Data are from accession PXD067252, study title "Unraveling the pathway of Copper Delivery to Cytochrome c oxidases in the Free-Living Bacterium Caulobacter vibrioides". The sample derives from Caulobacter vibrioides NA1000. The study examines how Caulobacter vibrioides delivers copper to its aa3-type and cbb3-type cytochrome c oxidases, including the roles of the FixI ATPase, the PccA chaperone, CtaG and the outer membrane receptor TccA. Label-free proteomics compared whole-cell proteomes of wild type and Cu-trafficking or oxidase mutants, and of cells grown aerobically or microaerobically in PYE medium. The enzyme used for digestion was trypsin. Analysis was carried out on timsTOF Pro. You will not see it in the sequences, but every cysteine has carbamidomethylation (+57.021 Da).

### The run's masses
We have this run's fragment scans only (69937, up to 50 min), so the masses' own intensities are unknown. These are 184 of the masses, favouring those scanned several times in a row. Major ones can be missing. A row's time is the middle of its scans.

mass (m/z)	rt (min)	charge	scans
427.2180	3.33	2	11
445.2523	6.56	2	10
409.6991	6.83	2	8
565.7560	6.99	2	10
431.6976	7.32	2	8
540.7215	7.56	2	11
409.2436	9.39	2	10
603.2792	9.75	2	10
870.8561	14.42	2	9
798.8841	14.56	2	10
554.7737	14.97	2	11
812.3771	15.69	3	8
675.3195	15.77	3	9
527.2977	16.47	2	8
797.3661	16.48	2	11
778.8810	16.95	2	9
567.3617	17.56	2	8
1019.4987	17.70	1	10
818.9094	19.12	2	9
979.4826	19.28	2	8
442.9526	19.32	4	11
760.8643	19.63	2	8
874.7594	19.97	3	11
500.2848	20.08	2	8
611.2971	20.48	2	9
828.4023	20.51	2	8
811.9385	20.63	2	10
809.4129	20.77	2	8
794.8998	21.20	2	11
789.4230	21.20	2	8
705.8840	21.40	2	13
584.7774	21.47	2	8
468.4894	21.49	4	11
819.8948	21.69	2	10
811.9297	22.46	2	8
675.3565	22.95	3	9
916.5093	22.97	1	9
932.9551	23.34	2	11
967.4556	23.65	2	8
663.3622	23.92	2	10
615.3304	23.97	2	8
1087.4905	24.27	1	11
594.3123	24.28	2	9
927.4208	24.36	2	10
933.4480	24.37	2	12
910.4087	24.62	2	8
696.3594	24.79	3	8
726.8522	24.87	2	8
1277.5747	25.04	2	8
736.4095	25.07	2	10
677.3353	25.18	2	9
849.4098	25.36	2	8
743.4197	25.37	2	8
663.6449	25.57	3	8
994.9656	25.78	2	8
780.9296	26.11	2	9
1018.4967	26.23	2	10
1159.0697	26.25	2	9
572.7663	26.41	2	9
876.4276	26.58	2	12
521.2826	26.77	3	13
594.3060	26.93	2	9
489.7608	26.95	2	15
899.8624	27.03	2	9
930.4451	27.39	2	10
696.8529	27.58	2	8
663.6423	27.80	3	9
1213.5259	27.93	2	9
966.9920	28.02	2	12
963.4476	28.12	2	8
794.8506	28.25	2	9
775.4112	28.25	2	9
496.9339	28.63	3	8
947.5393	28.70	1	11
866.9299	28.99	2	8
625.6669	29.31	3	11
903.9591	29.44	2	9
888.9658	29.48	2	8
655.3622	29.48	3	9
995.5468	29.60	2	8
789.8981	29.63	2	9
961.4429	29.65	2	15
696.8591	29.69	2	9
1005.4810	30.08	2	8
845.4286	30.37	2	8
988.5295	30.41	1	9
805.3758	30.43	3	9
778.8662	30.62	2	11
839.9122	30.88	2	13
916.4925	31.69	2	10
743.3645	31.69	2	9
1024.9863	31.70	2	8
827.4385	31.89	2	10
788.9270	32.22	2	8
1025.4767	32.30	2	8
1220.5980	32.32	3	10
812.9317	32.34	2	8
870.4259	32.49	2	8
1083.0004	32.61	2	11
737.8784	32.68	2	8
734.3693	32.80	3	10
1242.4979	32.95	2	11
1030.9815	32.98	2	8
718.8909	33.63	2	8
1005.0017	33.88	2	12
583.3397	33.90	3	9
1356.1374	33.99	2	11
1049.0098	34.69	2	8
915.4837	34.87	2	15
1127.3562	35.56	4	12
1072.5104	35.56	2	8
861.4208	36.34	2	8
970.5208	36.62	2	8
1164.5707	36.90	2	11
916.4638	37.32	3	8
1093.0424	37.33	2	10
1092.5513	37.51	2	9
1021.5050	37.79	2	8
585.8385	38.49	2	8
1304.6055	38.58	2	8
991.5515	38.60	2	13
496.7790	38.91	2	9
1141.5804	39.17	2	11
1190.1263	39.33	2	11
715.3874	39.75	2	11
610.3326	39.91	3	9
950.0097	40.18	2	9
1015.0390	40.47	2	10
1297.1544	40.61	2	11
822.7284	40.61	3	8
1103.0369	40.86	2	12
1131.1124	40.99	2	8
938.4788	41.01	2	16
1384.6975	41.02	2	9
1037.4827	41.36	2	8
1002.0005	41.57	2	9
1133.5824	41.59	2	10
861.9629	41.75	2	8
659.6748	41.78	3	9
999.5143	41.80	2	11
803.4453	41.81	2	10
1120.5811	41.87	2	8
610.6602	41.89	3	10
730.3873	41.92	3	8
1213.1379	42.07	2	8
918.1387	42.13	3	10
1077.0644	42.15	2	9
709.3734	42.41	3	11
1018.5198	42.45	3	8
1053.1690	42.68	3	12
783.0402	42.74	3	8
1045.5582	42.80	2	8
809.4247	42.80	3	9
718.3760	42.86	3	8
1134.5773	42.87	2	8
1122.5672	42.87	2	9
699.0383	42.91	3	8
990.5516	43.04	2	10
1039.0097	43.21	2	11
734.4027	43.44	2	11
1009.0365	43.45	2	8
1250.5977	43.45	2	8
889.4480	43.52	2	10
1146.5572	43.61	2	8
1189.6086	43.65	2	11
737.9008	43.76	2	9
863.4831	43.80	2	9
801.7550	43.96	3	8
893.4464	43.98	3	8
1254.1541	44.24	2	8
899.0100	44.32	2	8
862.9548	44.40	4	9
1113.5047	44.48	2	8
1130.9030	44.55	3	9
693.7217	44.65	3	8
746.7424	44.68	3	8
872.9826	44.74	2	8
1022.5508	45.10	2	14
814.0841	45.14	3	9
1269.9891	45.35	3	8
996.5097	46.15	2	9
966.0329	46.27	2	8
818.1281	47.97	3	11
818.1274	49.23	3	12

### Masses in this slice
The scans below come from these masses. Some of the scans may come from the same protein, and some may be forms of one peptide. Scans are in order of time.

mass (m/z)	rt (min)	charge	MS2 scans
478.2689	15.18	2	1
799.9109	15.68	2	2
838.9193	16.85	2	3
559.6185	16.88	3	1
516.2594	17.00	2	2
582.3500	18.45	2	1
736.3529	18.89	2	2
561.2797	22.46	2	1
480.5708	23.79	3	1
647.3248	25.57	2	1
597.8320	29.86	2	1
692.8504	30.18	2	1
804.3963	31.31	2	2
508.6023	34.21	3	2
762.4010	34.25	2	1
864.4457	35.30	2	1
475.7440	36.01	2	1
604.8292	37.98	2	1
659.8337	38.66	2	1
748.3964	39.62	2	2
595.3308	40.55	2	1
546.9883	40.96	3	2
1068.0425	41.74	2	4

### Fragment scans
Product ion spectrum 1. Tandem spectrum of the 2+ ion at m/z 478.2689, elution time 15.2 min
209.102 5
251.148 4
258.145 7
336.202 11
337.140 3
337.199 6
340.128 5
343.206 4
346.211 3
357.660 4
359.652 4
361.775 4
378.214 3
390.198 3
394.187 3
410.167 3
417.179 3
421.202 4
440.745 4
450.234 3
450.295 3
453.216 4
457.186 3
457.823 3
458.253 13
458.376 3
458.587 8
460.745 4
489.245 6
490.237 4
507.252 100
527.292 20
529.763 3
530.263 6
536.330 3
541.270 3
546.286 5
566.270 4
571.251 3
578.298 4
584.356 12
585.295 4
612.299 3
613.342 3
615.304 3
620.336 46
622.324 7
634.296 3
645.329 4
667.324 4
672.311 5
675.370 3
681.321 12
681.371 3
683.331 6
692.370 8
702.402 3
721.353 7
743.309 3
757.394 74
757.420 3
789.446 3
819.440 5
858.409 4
Best candidate: VVHIGSTSR (confident, 99%)
Matched peaks:
251.148,int(HI)
258.145,int(IGS)
336.202,b(3)
450.234,y(4)
489.245,y(5)-H2O
507.252,y(5)
620.336,y(6)
757.394,y(7)

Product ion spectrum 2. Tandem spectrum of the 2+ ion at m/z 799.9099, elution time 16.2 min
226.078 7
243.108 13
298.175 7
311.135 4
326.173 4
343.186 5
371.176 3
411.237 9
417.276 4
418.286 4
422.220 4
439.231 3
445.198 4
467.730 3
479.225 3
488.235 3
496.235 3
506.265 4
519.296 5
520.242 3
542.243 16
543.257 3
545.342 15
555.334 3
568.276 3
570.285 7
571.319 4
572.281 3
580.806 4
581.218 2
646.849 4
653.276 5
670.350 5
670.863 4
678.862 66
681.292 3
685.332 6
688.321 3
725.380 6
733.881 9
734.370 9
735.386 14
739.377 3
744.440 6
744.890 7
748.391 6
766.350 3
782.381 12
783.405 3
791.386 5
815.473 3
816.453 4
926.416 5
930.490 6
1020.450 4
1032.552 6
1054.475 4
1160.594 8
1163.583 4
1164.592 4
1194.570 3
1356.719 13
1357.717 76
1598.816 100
Best candidate: NQPVETDAAQQAAKK (confident, 99%)
Matched peaks:
243.108,b(2)
326.173,int(PVE)
411.237,a(4)
417.276,y(4)
439.231,b(4)
545.342,y(5)
568.276,b(5)
572.281,y(11)-NH3 2+
580.806,y(11) 2+
670.350,y(13)-NH3 2+
678.862,y(13) 2+
733.881,y(14)-H2O 2+
734.370,y(14)-NH3 2+
744.440,y(7)
766.350,b(7)-H2O
791.386,prec-NH3 2+
815.473,y(8)
926.416,b(9)
930.490,y(9)
1054.475,b(10)
1160.594,y(11)
1356.719,y(13)
1598.816,prec

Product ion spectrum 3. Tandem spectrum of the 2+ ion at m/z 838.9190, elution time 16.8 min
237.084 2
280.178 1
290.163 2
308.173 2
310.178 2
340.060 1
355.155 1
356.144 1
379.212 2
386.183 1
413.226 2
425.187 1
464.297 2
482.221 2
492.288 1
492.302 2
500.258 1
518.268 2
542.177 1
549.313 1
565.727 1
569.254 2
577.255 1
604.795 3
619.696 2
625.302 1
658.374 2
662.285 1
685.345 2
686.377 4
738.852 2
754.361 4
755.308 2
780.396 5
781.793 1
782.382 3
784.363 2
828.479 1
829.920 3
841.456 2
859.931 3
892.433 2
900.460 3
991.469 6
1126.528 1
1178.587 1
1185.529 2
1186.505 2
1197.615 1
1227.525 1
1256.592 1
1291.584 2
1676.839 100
Best candidate: IGHIAGHPDHAASTHR (confident, 99%)
Matched peaks:
280.178,a(3)
290.163,b(3)-H2O
308.173,b(3)
413.226,y(3)
464.297,a(5)
492.288,b(5)
500.258,y(4)
518.268,b(10) 2+
549.313,b(6)
625.302,y(6)-NH3
685.345,y(13) 2+
686.377,b(7)
782.382,y(15) 2+
829.920,prec-H2O 2+
991.469,y(9)
1185.529,y(11)
1256.592,y(12)
1676.839,prec

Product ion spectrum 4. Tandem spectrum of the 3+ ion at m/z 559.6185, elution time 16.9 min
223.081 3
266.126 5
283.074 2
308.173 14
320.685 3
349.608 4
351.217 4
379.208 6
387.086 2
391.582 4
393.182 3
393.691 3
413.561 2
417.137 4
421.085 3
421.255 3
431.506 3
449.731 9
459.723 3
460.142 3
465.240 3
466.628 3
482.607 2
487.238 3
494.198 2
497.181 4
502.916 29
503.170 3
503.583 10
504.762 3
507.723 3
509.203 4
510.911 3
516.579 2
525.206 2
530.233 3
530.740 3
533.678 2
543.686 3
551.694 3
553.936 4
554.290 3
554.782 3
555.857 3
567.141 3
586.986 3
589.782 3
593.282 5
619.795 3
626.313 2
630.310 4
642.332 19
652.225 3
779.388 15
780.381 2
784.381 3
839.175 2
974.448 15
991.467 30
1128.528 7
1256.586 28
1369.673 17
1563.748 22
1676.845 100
The same neutral mass as scan 3, in a different charge state and at about the same time. Recurring here: that scan's b(3), y(9) and y(12).
Best candidate: IGHIAGHPDHAASTHR (confident, 99%)
Matched peaks:
266.126,int(AGH)
308.173,b(3)
379.208,int(GHIA)
421.255,b(4)
449.731,b(9) 2+
487.238,y(9)-H2O 2+
502.916,y(14) 3+
553.936,prec-NH3 3+
593.282,y(11) 2+
619.795,y(12)-H2O 2+
642.332,y(6)
779.388,y(7)
974.448,y(9)-NH3
991.467,y(9)
1128.528,y(10)
1256.586,y(12)
1369.673,y(13)
1563.748,y(15)
1676.845,prec

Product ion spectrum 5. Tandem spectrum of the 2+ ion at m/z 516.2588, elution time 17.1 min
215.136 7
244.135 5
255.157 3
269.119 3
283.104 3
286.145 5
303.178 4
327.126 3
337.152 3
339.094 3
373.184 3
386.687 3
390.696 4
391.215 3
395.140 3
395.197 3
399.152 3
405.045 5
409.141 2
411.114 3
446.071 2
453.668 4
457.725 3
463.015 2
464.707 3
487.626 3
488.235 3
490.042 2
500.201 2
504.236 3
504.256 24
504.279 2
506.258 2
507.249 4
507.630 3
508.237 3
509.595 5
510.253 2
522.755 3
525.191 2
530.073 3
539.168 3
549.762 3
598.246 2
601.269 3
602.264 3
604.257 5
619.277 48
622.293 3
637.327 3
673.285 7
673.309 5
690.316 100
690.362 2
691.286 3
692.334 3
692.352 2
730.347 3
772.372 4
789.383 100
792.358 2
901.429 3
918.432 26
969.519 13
Best candidate: LEVADNSGAR (confident, 99%)
Matched peaks:
215.136,a(2)
303.178,y(3)
337.152,y(7)-NH3 2+
373.184,y(4)-NH3
386.687,y(8)-NH3 2+
395.197,y(8) 2+
504.256,y(5)
507.249,prec-H2O 2+
510.253,b(5)-H2O
601.269,y(6)-H2O
602.264,y(6)-NH3
619.277,y(6)
673.285,y(7)-NH3
690.316,y(7)
772.372,y(8)-NH3
789.383,y(8)
918.432,y(9)

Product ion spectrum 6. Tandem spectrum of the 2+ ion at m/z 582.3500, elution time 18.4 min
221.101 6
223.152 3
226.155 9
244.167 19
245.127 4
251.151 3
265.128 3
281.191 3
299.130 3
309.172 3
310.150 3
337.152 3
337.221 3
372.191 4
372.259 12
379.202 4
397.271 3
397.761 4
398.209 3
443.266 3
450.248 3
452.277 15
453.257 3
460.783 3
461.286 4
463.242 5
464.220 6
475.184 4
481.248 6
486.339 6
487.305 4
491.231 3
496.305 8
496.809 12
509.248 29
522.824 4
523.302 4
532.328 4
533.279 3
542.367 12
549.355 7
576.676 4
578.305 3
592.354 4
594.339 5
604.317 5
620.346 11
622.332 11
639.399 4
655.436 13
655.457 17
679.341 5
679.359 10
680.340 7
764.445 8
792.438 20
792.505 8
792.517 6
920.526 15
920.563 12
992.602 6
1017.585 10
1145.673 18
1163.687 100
Best candidate: TAAQHLGLKPK (confident, 99%)
Matched peaks:
226.155,y(2)-H2O
244.167,y(2)
372.191,b(4)
372.259,y(3)
450.248,int(AQHL)
452.277,y(8)-NH3 2+
460.783,y(8) 2+
491.231,b(5)-H2O
496.305,y(9) 2+
509.248,b(5)
523.302,y(10)-NH3 2+
542.367,y(5)
594.339,a(6)
604.317,b(6)-H2O
622.332,b(6)
655.457,y(6)
679.359,b(7)
764.445,a(8)
792.438,b(8)
792.505,y(7)
920.526,b(9)
920.563,y(8)
1017.585,b(10)
1163.687,prec

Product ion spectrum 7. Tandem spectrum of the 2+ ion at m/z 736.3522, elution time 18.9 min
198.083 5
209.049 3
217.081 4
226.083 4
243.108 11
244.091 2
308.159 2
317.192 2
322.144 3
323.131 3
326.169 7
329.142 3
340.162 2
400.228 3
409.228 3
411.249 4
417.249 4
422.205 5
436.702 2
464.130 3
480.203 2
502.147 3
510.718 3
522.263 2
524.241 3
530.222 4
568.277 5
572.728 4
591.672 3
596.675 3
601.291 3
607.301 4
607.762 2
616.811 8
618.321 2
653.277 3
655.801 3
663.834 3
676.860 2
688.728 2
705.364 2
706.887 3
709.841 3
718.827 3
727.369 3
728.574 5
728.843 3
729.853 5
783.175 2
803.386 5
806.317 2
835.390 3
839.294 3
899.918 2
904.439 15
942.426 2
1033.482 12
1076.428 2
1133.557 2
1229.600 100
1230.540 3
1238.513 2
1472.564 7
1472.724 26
Against scan 2, this peptide measures about 127.12 Da lighter. Recurring here: scan 2's b(2) and b(5). Moved by the same mass: scan 2's y(9) to 803.386 (y(8) here), y(11) to 1033.482 (y(10) here), y(13) to 1229.600 (y(12) here).
Best candidate: NQPVETDAAQ[Deamidated]QAAK (leaning, 75%); other (doubtful, 25%)
Matched peaks:
217.081,int(TD)
226.083,b(2)-NH3
243.108,b(2)
308.159,int(PVE-H2O)
323.131,b(3)-NH3
326.169,int(PVE)
340.162,b(3)
417.249,y(4)
422.205,b(4)-NH3
568.277,b(5)
803.386,y(8)
904.439,y(9)
1033.482,y(10)
1229.600,y(12)

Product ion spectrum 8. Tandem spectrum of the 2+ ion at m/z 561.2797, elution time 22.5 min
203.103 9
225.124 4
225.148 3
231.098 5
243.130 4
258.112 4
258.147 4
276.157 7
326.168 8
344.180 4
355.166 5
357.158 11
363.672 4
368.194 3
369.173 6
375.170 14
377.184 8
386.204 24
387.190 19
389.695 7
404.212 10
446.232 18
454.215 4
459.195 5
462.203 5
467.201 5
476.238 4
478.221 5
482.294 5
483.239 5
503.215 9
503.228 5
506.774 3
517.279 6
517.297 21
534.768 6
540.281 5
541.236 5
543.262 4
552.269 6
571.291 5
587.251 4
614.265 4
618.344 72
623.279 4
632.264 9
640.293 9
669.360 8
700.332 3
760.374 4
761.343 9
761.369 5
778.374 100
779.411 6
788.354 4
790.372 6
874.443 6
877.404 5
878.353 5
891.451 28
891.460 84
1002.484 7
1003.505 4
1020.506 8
Best candidate: TELCTLQEK (confident, 99%)
Matched peaks:
203.103,a(2)
231.098,b(2)
258.147,y(2)-H2O
276.157,y(2)
326.168,b(3)-H2O
344.180,b(3)
357.158,int(LCT-H2O)
375.170,int(LCT)
386.204,y(3)-H2O
387.190,y(3)-NH3
389.695,y(6) 2+
404.212,y(3)
446.232,y(7) 2+
503.228,int(CTLQ)
517.297,y(4)
552.269,prec-H2O 2+
587.251,b(5)-H2O
618.344,y(5)
700.332,b(6)-H2O
760.374,y(6)-H2O
761.343,y(6)-NH3
778.374,y(6)
874.443,y(7)-NH3
891.460,y(7)
1002.484,y(8)-H2O
1020.506,y(8)

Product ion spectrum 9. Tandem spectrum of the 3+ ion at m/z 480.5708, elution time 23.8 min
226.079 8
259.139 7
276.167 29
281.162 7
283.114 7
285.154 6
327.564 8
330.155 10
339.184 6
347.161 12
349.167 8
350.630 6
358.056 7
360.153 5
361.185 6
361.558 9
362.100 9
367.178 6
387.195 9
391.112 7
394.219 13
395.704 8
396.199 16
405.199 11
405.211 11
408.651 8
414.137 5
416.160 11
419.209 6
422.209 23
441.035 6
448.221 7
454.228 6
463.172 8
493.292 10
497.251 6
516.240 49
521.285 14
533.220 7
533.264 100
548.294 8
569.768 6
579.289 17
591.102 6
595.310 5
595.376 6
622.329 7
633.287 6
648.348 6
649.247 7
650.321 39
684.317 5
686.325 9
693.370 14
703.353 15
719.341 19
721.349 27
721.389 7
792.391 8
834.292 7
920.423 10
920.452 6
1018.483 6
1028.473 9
Best candidate: ANVHVEAWQETR (confident, 99%)
Matched peaks:
259.139,y(2)-NH3
276.167,y(2)
285.154,b(3)
361.185,b(7) 2+
387.195,y(3)-H2O
394.219,a(4)
405.211,y(3)
422.209,b(4)
454.228,b(8) 2+
516.240,y(4)-NH3
521.285,b(5)
533.264,y(4)
569.768,y(9)-NH3 2+
622.329,a(6)
633.287,b(11) 2+
650.321,b(6)
703.353,b(7)-H2O
719.341,y(5)
721.349,b(7)
1018.483,y(8)

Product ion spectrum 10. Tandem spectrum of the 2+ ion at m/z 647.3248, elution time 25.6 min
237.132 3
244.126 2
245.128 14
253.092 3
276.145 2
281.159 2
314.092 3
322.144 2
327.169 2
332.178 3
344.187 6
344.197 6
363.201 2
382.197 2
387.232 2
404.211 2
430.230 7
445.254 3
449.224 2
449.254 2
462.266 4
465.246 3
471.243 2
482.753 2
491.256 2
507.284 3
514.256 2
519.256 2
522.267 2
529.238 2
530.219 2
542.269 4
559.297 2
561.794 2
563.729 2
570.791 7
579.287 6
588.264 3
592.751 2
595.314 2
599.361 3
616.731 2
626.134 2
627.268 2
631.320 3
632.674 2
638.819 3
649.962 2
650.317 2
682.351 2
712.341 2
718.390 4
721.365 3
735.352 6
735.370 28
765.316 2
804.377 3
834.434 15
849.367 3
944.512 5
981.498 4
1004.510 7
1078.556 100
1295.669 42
Best candidate: SQPFVSGEVSTR (confident, 99%)
Matched peaks:
245.128,int(PF)
344.197,int(PFV)
363.201,y(3)
462.266,y(4)
491.256,y(9) 2+
542.269,b(5)-NH3
559.297,b(5)
638.819,prec-NH3 2+
735.370,y(7)
834.434,y(8)
981.498,y(9)
1078.556,y(10)

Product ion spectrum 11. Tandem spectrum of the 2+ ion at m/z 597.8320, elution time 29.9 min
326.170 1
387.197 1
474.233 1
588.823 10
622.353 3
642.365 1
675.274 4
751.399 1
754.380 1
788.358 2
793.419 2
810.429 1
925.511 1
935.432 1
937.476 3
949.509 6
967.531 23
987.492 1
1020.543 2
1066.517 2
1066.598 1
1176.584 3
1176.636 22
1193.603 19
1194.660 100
Best candidate: no confident match

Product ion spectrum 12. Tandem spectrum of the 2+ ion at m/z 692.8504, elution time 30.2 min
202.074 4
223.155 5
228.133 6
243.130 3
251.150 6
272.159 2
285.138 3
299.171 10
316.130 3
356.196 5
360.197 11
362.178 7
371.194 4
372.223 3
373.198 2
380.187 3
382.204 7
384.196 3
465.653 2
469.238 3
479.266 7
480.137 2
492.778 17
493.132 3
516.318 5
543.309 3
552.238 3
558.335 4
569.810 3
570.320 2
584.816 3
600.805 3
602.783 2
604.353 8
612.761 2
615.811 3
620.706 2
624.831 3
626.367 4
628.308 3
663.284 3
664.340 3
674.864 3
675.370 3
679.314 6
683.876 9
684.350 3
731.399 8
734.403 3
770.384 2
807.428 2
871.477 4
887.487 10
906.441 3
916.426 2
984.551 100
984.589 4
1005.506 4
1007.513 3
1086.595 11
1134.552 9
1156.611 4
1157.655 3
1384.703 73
Best candidate: HIEVQVFGDGAGR (fairly confident, 90%)
Matched peaks:
223.155,a(2)
251.150,b(2)
360.197,y(4)
362.178,b(3)-H2O
380.187,b(3)
479.266,b(4)
615.811,y(12)-NH3 2+
679.314,y(7)
906.441,y(9)
1005.506,y(10)
1134.552,y(11)
Probable co-eluting peptide: LNATPGVQSELVR, 2+, precursor 692.38. Ions: b(2) 228.133, b(3) 299.171, y(6) 731.399, y(8) 887.487, y(9) 984.551

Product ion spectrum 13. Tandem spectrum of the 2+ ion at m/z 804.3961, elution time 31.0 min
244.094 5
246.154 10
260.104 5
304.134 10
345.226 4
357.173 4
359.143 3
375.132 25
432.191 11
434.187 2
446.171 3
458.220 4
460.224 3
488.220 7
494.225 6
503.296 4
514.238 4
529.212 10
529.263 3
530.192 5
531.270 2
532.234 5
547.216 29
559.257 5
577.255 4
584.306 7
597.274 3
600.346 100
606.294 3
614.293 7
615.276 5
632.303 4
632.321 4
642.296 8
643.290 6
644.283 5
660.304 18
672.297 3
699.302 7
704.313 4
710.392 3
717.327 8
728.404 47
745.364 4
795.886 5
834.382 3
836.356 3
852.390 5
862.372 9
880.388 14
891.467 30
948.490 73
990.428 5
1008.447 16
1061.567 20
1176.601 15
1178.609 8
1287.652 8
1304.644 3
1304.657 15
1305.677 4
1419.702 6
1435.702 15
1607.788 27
Best candidate: TAMQDLGYQPSAVAR (confident, 99%)
Matched peaks:
244.094,int(QD)
246.154,y(2)
260.104,int(MQ)
304.134,b(3)
345.226,y(3)
375.132,int(MQD)
432.191,b(4)
446.171,int(AMQD)
488.220,int(MQDL)
503.296,y(5)
529.212,b(5)-H2O
530.192,b(5)-NH3
547.216,b(5)
600.346,y(6)
632.303,a(6)
642.296,b(6)-H2O
660.304,b(6)
710.392,y(7)-H2O
717.327,b(7)
728.404,y(7)
745.364,y(14)-NH3 2+
795.886,prec-NH3 2+
852.390,a(8)
862.372,b(8)-H2O
880.388,b(8)
891.467,y(8)
948.490,y(9)
990.428,b(9)-H2O
1008.447,b(9)
1061.567,y(10)
1176.601,y(11)
1304.657,y(12)
1435.702,y(13)
1607.788,prec

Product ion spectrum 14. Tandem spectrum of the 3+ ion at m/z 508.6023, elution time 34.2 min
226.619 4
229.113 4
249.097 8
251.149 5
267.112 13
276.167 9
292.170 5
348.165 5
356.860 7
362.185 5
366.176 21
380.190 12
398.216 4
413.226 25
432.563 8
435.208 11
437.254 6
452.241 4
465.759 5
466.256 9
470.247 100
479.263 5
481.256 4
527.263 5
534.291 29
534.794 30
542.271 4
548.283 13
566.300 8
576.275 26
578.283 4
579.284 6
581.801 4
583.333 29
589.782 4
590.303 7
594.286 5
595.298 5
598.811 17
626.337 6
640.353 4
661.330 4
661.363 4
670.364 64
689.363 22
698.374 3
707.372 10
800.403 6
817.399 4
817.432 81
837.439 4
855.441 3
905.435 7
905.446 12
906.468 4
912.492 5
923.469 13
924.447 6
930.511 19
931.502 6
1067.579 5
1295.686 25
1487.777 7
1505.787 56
Best candidate: EVVEHLFSLGHTR (confident, 99%)
Matched peaks:
226.619,y(4)-H2O 2+
251.149,int(HL)
276.167,y(2)
292.170,y(5) 2+
348.165,int(VEH-H2O)
362.185,int(EHL-H2O)
366.176,int(VEH)
380.190,int(EHL)
398.216,int(HLF)
413.226,y(3)
452.241,y(4)-H2O
465.759,y(8) 2+
470.247,y(4)
479.263,int(VEHL)
527.263,int(EHLF)
534.291,y(9) 2+
534.794,y(9) 2+ isotope
566.300,y(5)-NH3
576.275,b(5)-H2O
583.333,y(5)
590.303,y(10)-NH3 2+
594.286,b(5)
598.811,y(10) 2+
670.364,y(6)
689.363,b(6)-H2O
707.372,b(6)
800.403,y(7)-NH3
817.432,y(7)
923.469,b(8)-H2O
930.511,y(8)
1067.579,y(9)
1295.686,y(11)

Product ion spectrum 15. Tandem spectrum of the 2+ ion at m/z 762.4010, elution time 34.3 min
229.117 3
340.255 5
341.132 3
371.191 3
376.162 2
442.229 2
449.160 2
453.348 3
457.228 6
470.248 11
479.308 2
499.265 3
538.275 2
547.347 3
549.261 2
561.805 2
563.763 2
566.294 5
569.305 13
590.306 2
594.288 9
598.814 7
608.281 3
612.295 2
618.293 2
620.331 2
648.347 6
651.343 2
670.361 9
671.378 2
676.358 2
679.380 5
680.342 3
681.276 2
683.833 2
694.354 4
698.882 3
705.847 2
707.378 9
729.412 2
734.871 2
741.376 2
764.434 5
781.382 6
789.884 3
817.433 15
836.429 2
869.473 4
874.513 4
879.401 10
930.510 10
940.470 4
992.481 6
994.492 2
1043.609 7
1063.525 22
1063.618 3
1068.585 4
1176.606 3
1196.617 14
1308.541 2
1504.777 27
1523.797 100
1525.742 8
The same neutral mass as scan 14, in a different charge state and at about the same time. Shared peaks include that scan's b(5), b(6), y(4), y(6), y(7), y(8) and y(10) 2+.
Best candidate: EVVEHLFSLGHTR (confident, 99%)
Matched peaks:
229.117,b(2)
457.228,b(4)
470.248,y(4)
566.294,a(5)
590.306,y(10)-NH3 2+
594.288,b(5)
598.814,y(10) 2+
648.347,y(11) 2+
670.361,y(6)
679.380,a(6)
707.378,b(6)
817.433,y(7)
836.429,b(7)-H2O
930.510,y(8)
1196.617,y(10)
1523.797,prec

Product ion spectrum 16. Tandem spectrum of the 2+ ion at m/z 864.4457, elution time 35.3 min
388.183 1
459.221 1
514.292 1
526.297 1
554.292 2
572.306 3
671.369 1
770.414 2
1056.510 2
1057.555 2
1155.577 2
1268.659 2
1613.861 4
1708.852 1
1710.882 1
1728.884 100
Best candidate: no confident match
Part of the spectrum fits: TASGAALVDGNPFPNAPK, 2+, precursor 863.94. Ions: b(5) 388.183, b(6) 459.221, y(5) 526.297, b(7) 572.306, b(8) 671.369, y(7) 770.414, y(10) 1056.510, y(11) 1155.577, y(12) 1268.659

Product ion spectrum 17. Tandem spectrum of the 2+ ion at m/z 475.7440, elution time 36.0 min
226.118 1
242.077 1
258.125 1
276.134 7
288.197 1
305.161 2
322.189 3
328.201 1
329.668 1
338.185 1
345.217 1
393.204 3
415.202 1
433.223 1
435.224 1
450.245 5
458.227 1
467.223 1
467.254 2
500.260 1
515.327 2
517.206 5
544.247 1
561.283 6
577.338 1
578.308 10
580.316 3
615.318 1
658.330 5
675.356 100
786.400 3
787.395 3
Best candidate: FQPQQFR (confident, 98%)
Matched peaks:
226.118,int(QP)
258.125,b(2)-H2O
276.134,b(2)
305.161,y(2)-NH3
322.189,y(2)
329.668,y(5)-NH3 2+
338.185,y(5) 2+
433.223,y(3)-NH3
450.245,y(3)
561.283,y(4)-NH3
578.308,y(4)
658.330,y(5)-NH3
675.356,y(5)
786.400,y(6)-NH3

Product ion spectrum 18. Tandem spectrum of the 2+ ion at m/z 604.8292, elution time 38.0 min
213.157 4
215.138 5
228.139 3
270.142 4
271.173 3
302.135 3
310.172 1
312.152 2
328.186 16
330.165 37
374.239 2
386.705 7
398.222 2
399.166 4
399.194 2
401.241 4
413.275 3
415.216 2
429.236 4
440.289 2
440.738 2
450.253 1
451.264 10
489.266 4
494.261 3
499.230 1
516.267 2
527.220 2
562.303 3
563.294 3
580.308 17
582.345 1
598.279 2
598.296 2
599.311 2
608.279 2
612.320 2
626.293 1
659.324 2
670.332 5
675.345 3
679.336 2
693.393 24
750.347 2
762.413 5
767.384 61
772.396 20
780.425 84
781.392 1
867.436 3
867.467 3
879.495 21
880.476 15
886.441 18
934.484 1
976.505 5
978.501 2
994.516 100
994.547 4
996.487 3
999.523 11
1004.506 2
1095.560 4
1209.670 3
Best candidate: TIDVSIEYLR (confident, 99%)
Matched peaks:
215.138,b(2)
271.173,y(2)-NH3
302.135,int(DVS)
312.152,b(3)-H2O
328.186,int(IDV)
330.165,b(3)
401.241,a(4)
415.216,int(IDVS)
429.236,b(4)
451.264,y(3)
516.267,b(5)
562.303,y(4)-H2O
580.308,y(4)
693.393,y(5)
762.413,y(6)-H2O
780.425,y(6)
879.495,y(7)
976.505,y(8)-H2O
994.516,y(8)

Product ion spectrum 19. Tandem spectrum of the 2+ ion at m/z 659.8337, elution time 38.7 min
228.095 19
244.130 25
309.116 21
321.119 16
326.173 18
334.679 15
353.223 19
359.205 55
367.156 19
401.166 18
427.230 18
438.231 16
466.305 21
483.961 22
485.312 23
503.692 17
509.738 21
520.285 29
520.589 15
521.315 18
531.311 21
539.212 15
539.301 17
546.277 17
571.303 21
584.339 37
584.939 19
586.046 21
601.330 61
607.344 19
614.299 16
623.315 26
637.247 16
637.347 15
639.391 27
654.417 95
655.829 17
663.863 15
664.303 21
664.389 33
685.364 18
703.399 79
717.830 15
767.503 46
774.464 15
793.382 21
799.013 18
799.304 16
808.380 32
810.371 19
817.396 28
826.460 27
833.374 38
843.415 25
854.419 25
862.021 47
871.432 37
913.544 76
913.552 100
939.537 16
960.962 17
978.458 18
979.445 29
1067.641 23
Best candidate: LGGLDDFEIPSR (fairly confident, 90%)
Matched peaks:
359.205,y(3)
438.231,b(5)-H2O
546.277,y(9) 2+
601.330,y(5)
978.458,y(8)
Probable co-eluting peptide: KELLGIIGDKPITAAELAK, 3+, precursor 660.73. Ions: y(5) 531.311, b(6) 654.417, y(7) 703.399, b(7) 767.503, b(10) 1067.641

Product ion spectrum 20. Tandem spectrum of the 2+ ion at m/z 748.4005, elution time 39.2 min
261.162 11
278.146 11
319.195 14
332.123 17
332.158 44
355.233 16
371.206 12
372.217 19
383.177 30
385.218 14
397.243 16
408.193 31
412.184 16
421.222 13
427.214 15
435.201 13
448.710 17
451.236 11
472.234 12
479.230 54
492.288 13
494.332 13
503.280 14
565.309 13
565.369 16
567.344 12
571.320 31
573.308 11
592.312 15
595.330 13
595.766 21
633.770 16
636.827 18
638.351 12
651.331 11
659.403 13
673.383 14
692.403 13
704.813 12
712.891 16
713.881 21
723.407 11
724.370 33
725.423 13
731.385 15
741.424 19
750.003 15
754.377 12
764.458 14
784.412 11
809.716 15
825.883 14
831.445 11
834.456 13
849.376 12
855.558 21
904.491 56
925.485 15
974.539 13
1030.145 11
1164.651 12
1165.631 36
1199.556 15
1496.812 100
Best candidate: APYFIYGLSLSHK (confident, 99%)
Matched peaks:
332.158,b(3)
371.206,y(3)
408.193,int(PYF)
451.236,a(4)
479.230,b(4)
571.320,y(5)
592.312,b(5)
712.891,y(12) 2+
723.407,y(7)-H2O
741.424,y(7)
904.491,y(8)
925.485,b(8)
1164.651,y(10)

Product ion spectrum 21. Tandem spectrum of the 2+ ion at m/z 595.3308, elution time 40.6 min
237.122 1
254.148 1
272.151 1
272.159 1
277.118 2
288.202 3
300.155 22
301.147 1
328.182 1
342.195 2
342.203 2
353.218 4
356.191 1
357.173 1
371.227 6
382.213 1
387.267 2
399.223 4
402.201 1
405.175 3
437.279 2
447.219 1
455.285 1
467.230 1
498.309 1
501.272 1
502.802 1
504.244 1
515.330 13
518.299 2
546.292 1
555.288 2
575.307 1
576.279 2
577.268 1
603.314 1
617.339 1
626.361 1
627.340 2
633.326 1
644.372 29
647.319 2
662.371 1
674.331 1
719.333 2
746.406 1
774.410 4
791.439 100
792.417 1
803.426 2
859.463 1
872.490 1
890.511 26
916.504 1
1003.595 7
Best candidate: ADLVFEQVLR (confident, 99%)
Matched peaks:
272.159,a(3)
277.118,int(FE)
288.202,y(2)
300.155,b(3)
357.173,int(EQV)
371.227,a(4)
387.267,y(3)
399.223,b(4)
405.175,int(FEQ)
504.244,int(VFEQ)
515.330,y(4)
518.299,a(5)
546.292,b(5)
626.361,y(5)-H2O
627.340,y(5)-NH3
644.372,y(5)
774.410,y(6)-NH3
791.439,y(6)
872.490,y(7)-H2O
890.511,y(7)
1003.595,y(8)

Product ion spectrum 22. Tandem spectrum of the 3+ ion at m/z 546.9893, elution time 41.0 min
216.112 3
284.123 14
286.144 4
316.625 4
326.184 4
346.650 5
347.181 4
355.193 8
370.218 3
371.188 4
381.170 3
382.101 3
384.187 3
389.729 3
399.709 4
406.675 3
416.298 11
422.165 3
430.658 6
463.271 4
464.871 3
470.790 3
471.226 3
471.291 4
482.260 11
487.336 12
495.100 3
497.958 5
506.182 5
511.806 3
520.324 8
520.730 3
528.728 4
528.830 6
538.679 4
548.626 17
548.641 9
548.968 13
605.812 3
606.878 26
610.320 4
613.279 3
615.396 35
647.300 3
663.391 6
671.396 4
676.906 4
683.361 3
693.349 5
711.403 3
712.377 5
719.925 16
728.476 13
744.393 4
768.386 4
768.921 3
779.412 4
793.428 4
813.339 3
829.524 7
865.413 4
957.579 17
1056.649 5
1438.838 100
Best candidate: LSPEGVVQTLQALKR (confident, 99%)
Matched peaks:
284.123,int(PEG)
416.298,y(3)
470.790,y(8)-NH3 2+
482.260,int(PEGVV)
487.336,y(4)
520.324,y(9)-NH3 2+
528.830,y(9) 2+
606.878,y(11) 2+
610.320,int(PEGVVQ)
615.396,y(5)
671.396,y(12) 2+
711.403,y(13)-NH3 2+
719.925,y(13) 2+
728.476,y(6)
829.524,y(7)
957.579,y(8)
1056.649,y(9)
1438.838,y(13)

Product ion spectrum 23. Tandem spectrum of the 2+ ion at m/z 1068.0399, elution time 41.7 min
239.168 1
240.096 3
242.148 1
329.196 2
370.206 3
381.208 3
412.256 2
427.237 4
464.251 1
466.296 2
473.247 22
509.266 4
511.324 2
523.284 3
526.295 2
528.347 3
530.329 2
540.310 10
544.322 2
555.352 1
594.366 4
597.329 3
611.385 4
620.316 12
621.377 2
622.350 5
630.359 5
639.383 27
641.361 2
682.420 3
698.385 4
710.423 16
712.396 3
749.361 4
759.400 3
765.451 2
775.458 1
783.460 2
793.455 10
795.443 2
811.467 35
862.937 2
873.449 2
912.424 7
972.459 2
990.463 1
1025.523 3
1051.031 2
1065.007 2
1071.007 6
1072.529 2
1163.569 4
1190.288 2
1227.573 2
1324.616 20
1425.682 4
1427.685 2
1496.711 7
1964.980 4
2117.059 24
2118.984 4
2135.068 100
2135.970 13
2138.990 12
Best candidate: GLLQQVATPSDLYEFPNSR (confident, 99%)
Matched peaks:
412.256,b(4)
473.247,y(4)
523.284,b(5)-NH3
540.310,b(5)
620.316,y(5)
621.377,b(6)-H2O
622.350,b(6)-NH3
639.383,b(6)
710.423,b(7)
749.361,y(6)
793.455,b(8)-H2O
811.467,b(8)
912.424,y(7)
1025.523,y(8)
1227.573,y(10)
1324.616,y(11)
1425.682,y(12)
1496.711,y(13)
1964.980,y(17)

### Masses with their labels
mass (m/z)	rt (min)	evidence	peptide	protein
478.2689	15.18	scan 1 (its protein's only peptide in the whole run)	VVHIGSTSR	GT2 family glycosyltransferase (A0A0H3CBA3) (rests on one peptide)
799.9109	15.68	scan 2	NQPVETDAAQQAAKK	Uncharacterized protein (A0A0H3CCG4)
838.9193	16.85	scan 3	IGHIAGHPDHAASTHR	LacI-family transcriptional regulator (A0A0H3C5A4)
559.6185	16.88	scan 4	IGHIAGHPDHAASTHR	LacI-family transcriptional regulator (A0A0H3C5A4)
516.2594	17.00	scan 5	LEVADNSGAR	rplN
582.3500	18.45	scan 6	TAAQHLGLKPK	ppx1
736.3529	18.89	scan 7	NQPVETDAAQ[Deamidated]QAAK (uncertain)	Uncharacterized protein (A0A0H3CCG4), if the peptide is right
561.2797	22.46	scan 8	TELCTLQEK	potA
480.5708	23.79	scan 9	ANVHVEAWQETR	PaaI-family thioesterase (A0A0H3CFV5)
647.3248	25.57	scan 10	SQPFVSGEVSTR	Urea carboxylase (A0A0H3C9E1)
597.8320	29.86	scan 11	no label	-
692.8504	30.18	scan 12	HIEVQVFGDGAGR	Urea carboxylase (A0A0H3C9E1)
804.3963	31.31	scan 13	TAMQDLGYQPSAVAR	LacI-family transcriptional regulator (A0A0H3C5A4)
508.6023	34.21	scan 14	EVVEHLFSLGHTR	LacI-family transcriptional regulator (A0A0H3C5A4)
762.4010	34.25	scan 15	EVVEHLFSLGHTR	LacI-family transcriptional regulator (A0A0H3C5A4)
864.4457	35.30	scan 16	no label	-
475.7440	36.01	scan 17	FQPQQFR	Succinate dehydrogenase hydrophobic membrane anchor subunit (A0A0H3CDM8)
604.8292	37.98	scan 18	TIDVSIEYLR	PaaI-family thioesterase (A0A0H3CFV5)
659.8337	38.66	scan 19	LGGLDDFEIPSR	Urea carboxylase (A0A0H3C9E1)
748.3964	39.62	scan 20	APYFIYGLSLSHK	argC
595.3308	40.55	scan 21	ADLVFEQVLR	ppx1
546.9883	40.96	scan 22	LSPEGVVQTLQALKR	ppx1
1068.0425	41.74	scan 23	GLLQQVATPSDLYEFPNSR	potA

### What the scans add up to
- Scans 3, 4, 13, 14 and 15: 3 peptides of LacI-family transcriptional regulator (CCNA_01020, A0A0H3C5A4). These scans cover residues 38-52 and 168-196 of its 347 residues.
- Scans 6, 21 and 22: 3 peptides of Exopolyphosphatase (ppx1, A0A0H3C928). These scans cover residues 53-67, 374-383 and 485-495 of its 499 residues.
- Scans 8 and 23: 2 peptides of Spermidine/putrescine import ATP-binding protein PotA (potA, A0A0H3CCT0). These scans cover residues 185-193 and 221-239 of its 381 residues.
- Scans 9 and 18: 2 peptides of PaaI-family thioesterase (CCNA_03761, A0A0H3CFV5). These scans cover residues 80-89 and 110-121 of its 139 residues.
- Scans 10, 12 and 19: 3 peptides of Urea carboxylase (CCNA_01905, A0A0H3C9E1). These scans cover residues 207-219, 426-437 and 873-884 of its 1207 residues.